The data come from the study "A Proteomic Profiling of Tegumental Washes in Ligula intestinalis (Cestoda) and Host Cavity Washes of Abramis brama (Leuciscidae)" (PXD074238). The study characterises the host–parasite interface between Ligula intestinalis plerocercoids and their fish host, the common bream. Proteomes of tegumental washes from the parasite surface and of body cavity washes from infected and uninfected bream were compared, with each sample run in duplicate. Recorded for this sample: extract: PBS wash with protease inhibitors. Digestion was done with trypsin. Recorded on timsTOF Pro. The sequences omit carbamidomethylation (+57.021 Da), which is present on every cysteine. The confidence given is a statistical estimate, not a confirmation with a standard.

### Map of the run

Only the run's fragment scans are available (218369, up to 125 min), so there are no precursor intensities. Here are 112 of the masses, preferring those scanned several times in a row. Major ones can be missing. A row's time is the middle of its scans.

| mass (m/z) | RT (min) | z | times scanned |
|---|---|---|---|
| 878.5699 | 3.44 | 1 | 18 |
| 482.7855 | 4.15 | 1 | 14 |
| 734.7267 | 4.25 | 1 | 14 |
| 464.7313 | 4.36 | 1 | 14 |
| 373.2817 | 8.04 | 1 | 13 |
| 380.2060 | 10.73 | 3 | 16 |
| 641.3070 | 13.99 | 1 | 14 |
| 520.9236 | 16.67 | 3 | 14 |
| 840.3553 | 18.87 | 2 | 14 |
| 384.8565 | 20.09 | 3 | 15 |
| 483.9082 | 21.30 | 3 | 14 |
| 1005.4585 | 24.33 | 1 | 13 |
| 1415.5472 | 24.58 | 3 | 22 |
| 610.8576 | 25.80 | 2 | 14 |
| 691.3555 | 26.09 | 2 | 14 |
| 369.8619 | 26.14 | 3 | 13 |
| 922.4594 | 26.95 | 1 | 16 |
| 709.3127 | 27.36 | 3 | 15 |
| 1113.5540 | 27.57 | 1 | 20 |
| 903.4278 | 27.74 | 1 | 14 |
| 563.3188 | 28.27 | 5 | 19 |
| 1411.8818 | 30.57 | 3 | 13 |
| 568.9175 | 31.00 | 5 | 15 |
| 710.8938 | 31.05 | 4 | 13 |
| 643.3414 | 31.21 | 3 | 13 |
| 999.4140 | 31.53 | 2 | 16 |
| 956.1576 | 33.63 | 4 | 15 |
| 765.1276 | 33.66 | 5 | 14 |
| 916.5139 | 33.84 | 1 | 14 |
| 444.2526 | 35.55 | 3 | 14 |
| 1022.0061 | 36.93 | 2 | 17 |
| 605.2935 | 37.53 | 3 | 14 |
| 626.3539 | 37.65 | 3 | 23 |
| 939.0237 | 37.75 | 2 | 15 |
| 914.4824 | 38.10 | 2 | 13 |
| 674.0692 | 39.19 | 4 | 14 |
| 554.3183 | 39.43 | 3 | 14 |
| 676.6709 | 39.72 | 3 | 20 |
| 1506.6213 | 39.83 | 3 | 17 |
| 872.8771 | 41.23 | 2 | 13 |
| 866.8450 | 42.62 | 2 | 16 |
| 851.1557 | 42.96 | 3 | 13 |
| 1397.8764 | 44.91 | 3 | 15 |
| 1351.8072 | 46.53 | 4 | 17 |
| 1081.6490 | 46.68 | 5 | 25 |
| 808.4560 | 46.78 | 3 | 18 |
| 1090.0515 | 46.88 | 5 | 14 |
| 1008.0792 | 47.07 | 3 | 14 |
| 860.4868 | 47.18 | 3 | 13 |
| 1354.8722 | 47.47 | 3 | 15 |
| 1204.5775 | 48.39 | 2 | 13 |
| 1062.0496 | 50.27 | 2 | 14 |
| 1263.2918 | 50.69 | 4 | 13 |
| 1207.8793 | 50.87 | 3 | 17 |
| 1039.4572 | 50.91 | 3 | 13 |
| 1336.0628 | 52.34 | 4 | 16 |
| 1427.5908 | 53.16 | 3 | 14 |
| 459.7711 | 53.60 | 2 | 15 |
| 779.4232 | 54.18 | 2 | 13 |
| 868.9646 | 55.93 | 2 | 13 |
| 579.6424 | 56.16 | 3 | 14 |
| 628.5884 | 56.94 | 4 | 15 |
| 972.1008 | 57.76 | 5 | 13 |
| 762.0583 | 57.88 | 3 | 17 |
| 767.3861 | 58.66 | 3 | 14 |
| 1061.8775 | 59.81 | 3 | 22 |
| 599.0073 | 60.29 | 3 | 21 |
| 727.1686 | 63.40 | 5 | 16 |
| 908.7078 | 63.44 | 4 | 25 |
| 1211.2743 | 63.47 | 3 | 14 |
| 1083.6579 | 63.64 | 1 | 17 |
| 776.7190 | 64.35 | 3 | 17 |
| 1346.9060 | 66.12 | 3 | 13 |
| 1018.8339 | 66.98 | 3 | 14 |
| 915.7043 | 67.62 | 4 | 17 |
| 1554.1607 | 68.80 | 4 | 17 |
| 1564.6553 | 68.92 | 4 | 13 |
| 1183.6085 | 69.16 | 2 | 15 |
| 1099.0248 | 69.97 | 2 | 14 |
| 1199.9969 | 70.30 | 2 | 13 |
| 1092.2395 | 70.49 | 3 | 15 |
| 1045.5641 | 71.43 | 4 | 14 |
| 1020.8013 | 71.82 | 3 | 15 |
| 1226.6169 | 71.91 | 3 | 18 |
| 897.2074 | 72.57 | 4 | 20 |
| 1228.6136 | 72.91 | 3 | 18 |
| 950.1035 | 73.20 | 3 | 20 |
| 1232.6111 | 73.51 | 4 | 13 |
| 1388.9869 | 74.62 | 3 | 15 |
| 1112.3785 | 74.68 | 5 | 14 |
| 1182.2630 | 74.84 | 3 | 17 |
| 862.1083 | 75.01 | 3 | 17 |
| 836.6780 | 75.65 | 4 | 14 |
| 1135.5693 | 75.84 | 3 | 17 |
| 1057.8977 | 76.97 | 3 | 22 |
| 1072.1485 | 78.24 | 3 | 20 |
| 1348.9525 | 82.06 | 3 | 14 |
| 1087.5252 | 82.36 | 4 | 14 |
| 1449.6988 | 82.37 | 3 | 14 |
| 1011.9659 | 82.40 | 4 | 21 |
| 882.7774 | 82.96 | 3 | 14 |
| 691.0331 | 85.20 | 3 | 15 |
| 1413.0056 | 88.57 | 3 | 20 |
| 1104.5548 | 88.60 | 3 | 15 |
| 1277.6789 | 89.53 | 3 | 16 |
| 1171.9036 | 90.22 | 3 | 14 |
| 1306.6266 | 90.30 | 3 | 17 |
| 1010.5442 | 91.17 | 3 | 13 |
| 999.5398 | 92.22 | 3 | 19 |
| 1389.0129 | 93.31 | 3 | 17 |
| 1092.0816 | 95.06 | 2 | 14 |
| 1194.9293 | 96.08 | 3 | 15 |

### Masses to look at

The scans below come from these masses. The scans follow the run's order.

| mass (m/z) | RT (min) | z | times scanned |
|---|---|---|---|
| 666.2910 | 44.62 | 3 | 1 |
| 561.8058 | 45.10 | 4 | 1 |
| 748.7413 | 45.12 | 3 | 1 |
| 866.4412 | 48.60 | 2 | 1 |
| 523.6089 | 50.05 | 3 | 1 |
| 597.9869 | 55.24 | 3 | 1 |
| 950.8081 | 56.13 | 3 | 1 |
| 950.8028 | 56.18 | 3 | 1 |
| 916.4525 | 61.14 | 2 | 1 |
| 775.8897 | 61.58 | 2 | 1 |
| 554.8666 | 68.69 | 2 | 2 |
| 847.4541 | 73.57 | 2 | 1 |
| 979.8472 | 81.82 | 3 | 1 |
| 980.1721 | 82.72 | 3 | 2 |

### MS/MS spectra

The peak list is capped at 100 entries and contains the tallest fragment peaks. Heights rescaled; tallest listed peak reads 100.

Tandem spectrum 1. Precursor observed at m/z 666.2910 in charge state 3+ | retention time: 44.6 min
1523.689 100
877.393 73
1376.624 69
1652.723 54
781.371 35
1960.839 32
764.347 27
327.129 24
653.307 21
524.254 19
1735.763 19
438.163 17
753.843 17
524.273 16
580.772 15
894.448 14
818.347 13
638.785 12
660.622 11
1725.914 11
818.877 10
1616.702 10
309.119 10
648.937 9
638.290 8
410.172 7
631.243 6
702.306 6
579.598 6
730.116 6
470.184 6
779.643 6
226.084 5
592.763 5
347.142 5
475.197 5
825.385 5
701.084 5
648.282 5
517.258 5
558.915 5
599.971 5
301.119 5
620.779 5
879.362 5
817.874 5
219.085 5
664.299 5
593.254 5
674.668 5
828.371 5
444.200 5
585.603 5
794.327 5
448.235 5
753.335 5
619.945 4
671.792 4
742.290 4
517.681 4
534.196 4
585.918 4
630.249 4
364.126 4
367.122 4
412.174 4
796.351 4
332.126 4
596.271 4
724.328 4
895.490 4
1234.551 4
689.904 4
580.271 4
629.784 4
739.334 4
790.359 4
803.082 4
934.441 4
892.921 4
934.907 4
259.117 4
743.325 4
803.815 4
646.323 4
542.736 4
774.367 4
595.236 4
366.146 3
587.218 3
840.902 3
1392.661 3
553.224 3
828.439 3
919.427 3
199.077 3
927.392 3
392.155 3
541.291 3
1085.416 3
Ranked matches:
  ENTEFTDHELQEWYR - 99%
What each peak is: 1523.689 y11, 877.393 y13^2, 1376.624 y10, 1652.723 y12, 781.371 y5, 764.347 y5-NH3, 327.129 b3-H2O, 653.307 y4, 524.254 y3, 1735.763 y13-H2O, 753.843 y11-NH3^2, 580.772 y8^2, 894.448 y6, 818.347 y12-NH3^2, 660.622 precursor-NH3^3, 638.290 y9^2, 226.084 b2-H2O, 817.874 y12-H2O^2, 753.335 y11-H2O^2, 629.784 y9-NH3^2, 1085.416 b9-H2O

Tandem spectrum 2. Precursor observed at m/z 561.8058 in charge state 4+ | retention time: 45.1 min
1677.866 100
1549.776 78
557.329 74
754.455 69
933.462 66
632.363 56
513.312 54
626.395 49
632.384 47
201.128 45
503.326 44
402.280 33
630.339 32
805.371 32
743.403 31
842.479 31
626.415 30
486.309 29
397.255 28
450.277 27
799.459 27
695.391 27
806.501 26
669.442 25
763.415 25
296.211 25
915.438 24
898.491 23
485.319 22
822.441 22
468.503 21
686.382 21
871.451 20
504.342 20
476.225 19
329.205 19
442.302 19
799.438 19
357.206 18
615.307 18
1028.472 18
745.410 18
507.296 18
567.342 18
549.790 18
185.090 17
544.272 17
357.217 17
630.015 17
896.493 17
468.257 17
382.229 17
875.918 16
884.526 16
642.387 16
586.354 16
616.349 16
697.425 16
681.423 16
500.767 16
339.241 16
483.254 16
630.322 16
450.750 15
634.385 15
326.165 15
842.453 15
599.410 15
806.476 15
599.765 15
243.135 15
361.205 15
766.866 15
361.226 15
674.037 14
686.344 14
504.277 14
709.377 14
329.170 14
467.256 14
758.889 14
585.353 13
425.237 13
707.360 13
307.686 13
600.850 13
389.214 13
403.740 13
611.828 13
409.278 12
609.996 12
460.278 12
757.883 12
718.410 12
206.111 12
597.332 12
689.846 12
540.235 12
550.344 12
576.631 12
Ranked matches:
  DLKPIKPMQFLGDEETVRK - 90%
What each peak is: 1677.866 y14, 1549.776 y13, 933.462 y8, 632.363 y5, 503.326 y4, 402.280 y3, 743.403 y6-H2O, 486.309 y4-NH3, 695.391 int. PIKPMQ, 915.438 y8-H2O, 485.319 y4-H2O, 871.451 b15^2, 567.342 b5, 357.217 b3, 630.015 y16^3, 339.241 int. LKP, 766.866 y13-NH3^2, 307.686 y5-H2O^2

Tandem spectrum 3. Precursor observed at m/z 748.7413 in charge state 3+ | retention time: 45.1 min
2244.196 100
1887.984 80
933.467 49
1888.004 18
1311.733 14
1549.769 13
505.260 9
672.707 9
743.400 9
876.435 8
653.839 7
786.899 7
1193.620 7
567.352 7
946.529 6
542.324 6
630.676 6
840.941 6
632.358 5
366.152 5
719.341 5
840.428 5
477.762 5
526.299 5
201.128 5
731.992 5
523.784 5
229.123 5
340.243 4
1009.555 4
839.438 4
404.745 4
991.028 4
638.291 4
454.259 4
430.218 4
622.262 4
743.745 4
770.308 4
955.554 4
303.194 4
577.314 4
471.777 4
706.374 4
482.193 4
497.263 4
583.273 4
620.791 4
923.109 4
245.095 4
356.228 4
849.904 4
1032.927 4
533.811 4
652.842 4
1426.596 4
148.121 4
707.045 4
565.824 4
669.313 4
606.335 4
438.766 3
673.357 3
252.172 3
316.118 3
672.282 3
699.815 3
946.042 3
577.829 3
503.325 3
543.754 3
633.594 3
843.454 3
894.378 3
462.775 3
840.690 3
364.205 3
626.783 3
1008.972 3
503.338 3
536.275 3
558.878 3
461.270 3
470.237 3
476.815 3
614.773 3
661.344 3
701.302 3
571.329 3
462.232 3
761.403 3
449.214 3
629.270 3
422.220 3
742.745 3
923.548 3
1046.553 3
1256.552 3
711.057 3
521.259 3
Same neutral mass as scan 2, at another charge and at about the same time. The peaks in common include that scan's b5, y4, y8 and y13.
Ranked matches:
  DLKPIKPMQFLGDEETVRK - 99%
What each peak is: 933.467 y8, 1888.004 y16, 1311.733 b11, 1549.769 y13, 672.707 y17^3, 743.400 y6-H2O, 876.435 y7, 1193.620 y10, 567.352 b5, 526.299 b9^2, 523.784 y9^2, 839.438 y14^2, 454.259 b4, 430.218 y7-NH3^2, 252.172 y4^2, 503.325 y4, 661.344 y11^2, 761.403 y6, 742.745 precursor-H2O^3, 923.548 b8, 1046.553 y9

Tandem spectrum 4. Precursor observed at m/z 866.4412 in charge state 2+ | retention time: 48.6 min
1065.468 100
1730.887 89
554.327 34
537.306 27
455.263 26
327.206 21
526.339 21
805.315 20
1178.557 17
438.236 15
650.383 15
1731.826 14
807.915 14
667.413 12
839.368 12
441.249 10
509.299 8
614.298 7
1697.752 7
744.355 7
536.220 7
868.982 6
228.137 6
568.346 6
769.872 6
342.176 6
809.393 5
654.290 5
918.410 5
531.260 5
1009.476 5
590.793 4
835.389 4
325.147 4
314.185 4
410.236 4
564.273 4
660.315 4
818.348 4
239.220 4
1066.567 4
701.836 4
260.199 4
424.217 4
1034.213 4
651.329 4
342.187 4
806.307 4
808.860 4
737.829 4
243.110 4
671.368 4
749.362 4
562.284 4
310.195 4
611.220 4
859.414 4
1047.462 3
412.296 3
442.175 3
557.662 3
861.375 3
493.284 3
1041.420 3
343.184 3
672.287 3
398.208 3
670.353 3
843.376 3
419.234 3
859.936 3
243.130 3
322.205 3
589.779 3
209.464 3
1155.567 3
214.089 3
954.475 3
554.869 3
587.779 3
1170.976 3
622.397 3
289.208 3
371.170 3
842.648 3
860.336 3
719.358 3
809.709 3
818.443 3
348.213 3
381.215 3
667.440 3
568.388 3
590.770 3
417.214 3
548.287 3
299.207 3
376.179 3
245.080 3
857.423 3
Ranked matches: unassigned

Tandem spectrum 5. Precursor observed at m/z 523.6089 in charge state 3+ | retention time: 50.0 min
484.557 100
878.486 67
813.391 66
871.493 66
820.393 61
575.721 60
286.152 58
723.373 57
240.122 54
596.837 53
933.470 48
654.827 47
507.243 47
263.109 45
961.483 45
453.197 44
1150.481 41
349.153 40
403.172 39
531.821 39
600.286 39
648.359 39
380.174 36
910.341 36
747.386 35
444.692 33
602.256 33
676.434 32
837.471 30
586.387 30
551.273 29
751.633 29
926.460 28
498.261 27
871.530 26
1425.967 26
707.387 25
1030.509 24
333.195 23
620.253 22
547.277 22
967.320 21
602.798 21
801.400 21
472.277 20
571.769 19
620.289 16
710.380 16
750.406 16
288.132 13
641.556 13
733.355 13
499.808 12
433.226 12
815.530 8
Ranked matches: no peptide assigned

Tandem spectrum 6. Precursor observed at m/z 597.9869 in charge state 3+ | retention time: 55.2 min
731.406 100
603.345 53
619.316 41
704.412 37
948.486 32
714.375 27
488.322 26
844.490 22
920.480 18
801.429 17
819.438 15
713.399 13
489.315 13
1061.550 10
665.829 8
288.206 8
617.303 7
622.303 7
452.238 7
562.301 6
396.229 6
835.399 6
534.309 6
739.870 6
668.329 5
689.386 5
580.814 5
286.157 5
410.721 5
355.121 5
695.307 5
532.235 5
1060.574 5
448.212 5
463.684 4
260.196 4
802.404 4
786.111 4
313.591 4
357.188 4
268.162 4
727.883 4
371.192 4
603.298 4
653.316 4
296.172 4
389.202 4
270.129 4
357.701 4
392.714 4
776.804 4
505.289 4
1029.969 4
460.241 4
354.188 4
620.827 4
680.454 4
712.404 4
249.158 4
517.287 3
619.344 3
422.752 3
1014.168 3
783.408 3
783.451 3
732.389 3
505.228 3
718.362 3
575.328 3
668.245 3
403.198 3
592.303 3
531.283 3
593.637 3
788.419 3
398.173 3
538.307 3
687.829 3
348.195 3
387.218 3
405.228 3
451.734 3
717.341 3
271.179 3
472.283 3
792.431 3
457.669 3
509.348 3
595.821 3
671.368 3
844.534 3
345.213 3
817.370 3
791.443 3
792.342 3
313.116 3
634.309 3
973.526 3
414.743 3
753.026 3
Ranked matches: unassigned

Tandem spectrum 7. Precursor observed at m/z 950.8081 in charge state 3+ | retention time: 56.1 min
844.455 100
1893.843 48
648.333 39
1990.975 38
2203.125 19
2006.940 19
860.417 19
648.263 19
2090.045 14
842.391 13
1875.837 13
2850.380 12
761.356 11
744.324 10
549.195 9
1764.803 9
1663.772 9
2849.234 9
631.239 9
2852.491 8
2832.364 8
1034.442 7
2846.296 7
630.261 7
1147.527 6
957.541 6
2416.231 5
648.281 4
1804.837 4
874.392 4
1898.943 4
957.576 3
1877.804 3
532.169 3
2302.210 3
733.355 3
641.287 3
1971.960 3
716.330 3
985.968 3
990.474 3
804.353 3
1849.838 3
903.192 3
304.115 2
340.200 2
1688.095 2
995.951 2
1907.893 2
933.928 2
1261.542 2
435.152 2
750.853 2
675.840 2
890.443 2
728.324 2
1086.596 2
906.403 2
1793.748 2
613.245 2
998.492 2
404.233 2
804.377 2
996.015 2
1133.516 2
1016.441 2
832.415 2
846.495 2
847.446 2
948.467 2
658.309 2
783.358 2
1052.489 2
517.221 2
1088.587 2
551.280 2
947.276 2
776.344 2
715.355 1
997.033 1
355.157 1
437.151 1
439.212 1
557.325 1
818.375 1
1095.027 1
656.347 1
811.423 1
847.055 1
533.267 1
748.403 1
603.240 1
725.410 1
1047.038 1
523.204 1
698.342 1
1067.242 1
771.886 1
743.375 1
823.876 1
Ranked matches: unknown

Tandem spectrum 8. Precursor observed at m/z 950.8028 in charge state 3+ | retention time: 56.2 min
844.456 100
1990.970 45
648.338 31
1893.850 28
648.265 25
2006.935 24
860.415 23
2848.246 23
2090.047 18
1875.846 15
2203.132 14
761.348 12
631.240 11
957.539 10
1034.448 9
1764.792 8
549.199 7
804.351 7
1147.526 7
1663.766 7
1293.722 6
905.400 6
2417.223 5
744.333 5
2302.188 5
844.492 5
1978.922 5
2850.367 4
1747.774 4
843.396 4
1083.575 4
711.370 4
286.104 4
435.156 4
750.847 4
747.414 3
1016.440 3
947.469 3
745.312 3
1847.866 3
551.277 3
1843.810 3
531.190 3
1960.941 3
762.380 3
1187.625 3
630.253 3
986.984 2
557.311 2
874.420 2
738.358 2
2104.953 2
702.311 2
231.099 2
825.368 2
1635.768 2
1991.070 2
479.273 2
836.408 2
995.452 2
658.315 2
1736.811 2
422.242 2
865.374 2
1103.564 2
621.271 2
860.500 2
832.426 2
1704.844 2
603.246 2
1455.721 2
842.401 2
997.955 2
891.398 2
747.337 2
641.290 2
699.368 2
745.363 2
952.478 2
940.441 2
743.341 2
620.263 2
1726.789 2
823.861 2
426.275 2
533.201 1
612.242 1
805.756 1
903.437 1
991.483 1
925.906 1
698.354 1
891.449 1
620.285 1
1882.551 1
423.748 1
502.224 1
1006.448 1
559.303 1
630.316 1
Ranked matches:
  SSEMNVLVP(+15.99)NKDGEFTEIPVPEQFK - 99%
What each peak is: 844.456 y7, 1990.970 y17, 648.338 y5, 1893.850 b17, 648.265 b6, 2006.935 b18, 860.415 b8, 2090.047 y18, 1875.846 b17-H2O, 2203.132 y19, 761.348 b7, 631.240 b6-NH3, 957.539 y8, 1764.792 b16, 549.199 b5, 1663.766 b15, 744.333 b7-NH3, 2302.188 y20, 2850.367 precursor, 1747.774 b16-NH3, 843.396 b8-NH3, 286.104 b3-H2O, 435.156 b4, 747.414 y6, 551.277 y4, 531.190 b5-H2O, 1187.625 y10, 630.253 b6-H2O, 986.984 y17-H2O^2, 231.099 int. TE, 1635.768 y14, 479.273 y8^2, 995.452 b18-NH3^2, 1736.811 a16, 422.242 y3, 832.426 a8, 842.401 b8-H2O, 743.341 b7-H2O, 823.861 b15-NH3^2, 698.354 int. PVPEQF, 630.316 y5-H2O

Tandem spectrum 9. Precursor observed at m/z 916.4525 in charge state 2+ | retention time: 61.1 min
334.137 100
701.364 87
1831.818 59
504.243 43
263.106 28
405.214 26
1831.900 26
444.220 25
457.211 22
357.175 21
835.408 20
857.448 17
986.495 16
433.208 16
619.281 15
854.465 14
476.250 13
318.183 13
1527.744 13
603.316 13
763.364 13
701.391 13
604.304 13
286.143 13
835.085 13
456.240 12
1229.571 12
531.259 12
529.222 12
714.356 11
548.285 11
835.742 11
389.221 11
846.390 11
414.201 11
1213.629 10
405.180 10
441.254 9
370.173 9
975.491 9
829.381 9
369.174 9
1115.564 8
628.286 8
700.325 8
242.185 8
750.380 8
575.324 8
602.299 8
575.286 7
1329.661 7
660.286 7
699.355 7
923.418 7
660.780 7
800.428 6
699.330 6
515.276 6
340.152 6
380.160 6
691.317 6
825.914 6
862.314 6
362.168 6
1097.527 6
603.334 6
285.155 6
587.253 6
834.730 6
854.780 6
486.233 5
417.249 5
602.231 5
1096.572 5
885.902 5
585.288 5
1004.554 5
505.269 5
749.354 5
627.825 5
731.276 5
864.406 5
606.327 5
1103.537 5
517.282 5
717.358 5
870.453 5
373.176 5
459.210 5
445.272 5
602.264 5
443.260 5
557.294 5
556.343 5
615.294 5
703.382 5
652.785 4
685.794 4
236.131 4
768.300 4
Ranked matches:
  FDAVAVNEEGVPYFFK - 99%
What each peak is: 334.137 b3, 701.364 y5, 504.243 b5, 263.106 b2, 405.214 a4, 357.175 int. DAVA, 857.448 y7, 986.495 y8, 433.208 b4, 476.250 a5, 603.316 b6, 604.304 y4, 1229.571 y10, 846.390 b8, 441.254 y3, 829.381 b8-NH3, 700.325 b7-NH3, 699.355 b7-H2O, 800.428 y6, 1097.527 y9-H2O, 285.155 int. AVN, 486.233 b5-H2O, 717.358 b7, 615.294 y10^2

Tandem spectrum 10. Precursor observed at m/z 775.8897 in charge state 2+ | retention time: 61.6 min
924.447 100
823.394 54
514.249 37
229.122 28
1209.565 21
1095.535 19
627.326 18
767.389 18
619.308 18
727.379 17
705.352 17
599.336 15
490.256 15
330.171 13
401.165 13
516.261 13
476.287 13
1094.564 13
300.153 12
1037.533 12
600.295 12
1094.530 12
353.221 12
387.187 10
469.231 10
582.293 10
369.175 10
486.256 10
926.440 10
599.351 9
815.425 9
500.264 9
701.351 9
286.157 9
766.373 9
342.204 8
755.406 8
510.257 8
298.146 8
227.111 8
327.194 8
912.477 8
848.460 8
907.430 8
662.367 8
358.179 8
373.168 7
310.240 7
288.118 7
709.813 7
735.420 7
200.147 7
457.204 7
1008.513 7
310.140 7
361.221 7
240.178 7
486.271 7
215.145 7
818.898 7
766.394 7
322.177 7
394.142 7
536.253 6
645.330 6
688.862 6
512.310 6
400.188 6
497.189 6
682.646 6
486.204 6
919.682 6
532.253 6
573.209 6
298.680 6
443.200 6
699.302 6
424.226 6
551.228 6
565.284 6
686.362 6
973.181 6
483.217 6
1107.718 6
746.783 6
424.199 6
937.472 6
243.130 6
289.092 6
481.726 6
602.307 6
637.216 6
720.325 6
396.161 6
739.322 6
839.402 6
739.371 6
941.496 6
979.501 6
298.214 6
Ranked matches:
  DLIDGITGFEESVR - 99%
What each peak is: 924.447 y8, 823.394 y7, 514.249 b5, 229.122 b2, 1209.565 y11, 627.326 b6, 767.389 precursor-NH3^2, 619.308 y5, 490.256 y4, 1094.564 y10, 1037.533 y9, 387.187 int. DGIT, 486.256 a5, 766.373 y6, 342.204 b3, 510.257 y9-H2O^2, 907.430 y8-NH3, 361.221 y3

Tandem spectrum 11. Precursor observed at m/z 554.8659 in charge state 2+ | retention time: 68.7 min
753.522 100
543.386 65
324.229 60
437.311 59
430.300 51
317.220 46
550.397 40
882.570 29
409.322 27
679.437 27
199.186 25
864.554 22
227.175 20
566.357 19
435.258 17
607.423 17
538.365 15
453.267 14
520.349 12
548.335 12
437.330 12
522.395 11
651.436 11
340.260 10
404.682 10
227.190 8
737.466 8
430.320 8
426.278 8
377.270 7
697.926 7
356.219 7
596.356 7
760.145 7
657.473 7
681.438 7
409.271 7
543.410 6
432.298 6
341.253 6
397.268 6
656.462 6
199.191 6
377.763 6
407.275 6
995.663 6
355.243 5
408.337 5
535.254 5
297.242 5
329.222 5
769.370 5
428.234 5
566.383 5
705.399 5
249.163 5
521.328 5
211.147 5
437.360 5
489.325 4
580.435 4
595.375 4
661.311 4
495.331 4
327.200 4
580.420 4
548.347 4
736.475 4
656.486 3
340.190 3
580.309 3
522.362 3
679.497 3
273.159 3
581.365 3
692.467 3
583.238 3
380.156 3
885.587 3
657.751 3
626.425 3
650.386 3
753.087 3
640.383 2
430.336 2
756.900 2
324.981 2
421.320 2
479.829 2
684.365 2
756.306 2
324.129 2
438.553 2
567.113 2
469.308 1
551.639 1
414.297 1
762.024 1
Ranked matches:
  LLEPLLLLGK - 99%
What each peak is: 753.522 y7, 543.386 y5, 324.229 int. PLL, 437.311 int. PLLL, 430.300 y4, 317.220 y3, 550.397 int. PLLLL, 882.570 y8, 679.437 b6, 864.554 y8-H2O, 227.175 b2, 566.357 b5, 435.258 b4-H2O, 453.267 b4, 340.260 int. LLL, 377.270 y7^2, 356.219 b3, 656.462 y6, 995.663 y9, 489.325 y9-H2O^2, 548.347 b5-H2O

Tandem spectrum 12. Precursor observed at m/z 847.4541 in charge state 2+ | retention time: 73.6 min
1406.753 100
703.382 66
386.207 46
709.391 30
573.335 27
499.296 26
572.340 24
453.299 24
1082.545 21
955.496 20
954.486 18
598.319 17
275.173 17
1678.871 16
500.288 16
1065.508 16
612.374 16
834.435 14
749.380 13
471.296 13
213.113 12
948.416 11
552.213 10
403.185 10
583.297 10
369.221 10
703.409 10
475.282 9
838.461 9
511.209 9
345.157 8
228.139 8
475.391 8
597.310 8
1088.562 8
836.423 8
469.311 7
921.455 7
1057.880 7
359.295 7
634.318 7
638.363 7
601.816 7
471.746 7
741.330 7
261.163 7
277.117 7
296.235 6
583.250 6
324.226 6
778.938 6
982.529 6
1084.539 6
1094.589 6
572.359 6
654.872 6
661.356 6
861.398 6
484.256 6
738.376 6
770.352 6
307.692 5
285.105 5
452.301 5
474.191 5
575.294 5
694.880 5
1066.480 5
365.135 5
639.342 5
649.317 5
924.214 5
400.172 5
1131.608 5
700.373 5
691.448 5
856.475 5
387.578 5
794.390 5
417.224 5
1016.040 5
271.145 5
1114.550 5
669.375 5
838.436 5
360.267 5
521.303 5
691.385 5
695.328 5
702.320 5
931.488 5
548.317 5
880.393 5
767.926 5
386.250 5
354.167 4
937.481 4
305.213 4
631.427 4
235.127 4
Ranked matches:
  (+27.99)-LFPLIQNMHPSLAGK - 90%
What each peak is: 703.382 y13^2, 386.207 b3, 709.391 y7, 499.296 b4, 572.340 y6, 1082.545 y10, 955.496 y9 M+1, 954.486 y9, 598.319 y11^2, 275.173 y3, 1065.508 y10-NH3, 612.374 b5, 471.296 a4, 475.282 y5, 838.461 precursor-H2O^2, 511.209 int. QNMH, 601.816 b10-NH3^2, 261.163 a2, 324.226 int. PLI, 694.880 y13-NH3^2, 271.145 b2-H2O, 691.385 y7-H2O, 767.926 y14-H2O^2

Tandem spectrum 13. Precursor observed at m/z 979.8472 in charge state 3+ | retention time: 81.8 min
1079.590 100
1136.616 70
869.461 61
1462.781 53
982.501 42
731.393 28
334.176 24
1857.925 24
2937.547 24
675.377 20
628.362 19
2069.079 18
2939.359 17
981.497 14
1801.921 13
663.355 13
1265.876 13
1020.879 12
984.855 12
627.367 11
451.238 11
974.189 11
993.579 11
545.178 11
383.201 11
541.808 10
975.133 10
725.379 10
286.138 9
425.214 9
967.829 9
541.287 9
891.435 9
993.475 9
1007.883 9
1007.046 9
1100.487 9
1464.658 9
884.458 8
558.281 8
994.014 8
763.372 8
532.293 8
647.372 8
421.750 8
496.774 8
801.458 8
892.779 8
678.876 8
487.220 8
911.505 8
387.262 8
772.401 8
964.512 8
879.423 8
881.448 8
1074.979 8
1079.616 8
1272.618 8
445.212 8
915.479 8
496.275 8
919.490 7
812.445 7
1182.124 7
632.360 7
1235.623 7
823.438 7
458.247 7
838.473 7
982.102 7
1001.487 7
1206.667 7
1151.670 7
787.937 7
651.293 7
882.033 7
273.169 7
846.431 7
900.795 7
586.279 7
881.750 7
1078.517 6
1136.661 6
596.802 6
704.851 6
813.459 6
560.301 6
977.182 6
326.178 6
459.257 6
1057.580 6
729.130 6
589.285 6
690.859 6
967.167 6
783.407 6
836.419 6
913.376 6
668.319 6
Ranked matches:
  GYILEVFGAHFELPDLGPIGANGLANPR - 90%
What each peak is: 1079.590 y11, 1136.616 y12, 869.461 y9, 731.393 y15^2, 334.176 b3, 2937.547 precursor, 675.377 b6, 2069.079 b19, 1801.921 b16, 627.367 y6, 974.189 precursor-NH3^3, 286.138 int. DLG, 558.281 b5-H2O, 812.445 y8, 787.937 y16^2, 560.301 y12-NH3^2

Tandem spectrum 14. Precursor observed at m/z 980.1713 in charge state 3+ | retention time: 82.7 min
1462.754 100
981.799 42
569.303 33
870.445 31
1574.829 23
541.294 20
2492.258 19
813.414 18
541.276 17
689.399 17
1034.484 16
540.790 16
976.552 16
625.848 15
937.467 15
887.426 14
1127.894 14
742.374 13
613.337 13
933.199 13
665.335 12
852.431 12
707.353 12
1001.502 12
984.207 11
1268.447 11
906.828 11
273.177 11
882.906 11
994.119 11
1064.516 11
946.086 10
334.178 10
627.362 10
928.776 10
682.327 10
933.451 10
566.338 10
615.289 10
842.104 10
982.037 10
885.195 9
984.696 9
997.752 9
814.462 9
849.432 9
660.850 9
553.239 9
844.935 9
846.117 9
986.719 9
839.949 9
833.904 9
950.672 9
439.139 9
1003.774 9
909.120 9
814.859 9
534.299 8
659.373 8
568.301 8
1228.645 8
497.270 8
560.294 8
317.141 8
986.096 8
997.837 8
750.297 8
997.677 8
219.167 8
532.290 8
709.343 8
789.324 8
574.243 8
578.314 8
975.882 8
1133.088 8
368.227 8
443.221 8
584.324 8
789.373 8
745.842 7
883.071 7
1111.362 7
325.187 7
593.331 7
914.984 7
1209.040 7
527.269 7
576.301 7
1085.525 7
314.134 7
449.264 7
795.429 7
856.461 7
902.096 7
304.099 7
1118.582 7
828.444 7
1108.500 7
Against scan 13, the neutral mass is about 0.97 Da heavier. Shared peaks include scan 13's b3 and y6. Shifted by that mass: scan 13's y8 to 813.414, y9 to 870.445.
Ranked matches:
  GYILEVFGAHFELPDLGPIGAN(+0.98)GLANPR - 90%
What each peak is: 1462.754 y15, 569.303 y12^2, 870.445 y9, 541.294 y11^2 M+1, 2492.258 y24, 813.414 y8, 540.790 y11^2, 625.848 y13^2, 742.374 y7, 334.178 b3, 627.362 y6, 682.327 b12^2, 844.935 b15^2, 532.290 y11-NH3^2, 325.187 int. GPIG, 593.331 int. PDLGPI, 576.301 b5

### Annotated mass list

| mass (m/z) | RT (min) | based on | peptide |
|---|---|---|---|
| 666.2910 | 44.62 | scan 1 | ENTEFTDHELQEWYR |
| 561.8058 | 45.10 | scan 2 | DLKPIKPMQFLGDEETVRK |
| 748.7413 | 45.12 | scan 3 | DLKPIKPMQFLGDEETVRK |
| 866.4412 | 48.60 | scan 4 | unknown |
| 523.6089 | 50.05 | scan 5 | unknown |
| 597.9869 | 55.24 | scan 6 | unknown |
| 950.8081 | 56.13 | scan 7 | unknown |
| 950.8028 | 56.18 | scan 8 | SSEMNVLVP(+15.99)NKDGEFTEIPVPEQFK |
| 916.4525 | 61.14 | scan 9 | FDAVAVNEEGVPYFFK |
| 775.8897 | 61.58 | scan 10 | DLIDGITGFEESVR |
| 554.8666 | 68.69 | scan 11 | LLEPLLLLGK |
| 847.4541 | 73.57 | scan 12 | (+27.99)-LFPLIQNMHPSLAGK |
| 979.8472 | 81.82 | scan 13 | GYILEVFGAHFELPDLGPIGANGLANPR |
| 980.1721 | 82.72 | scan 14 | GYILEVFGAHFELPDLGPIGAN(+0.98)GLANPR |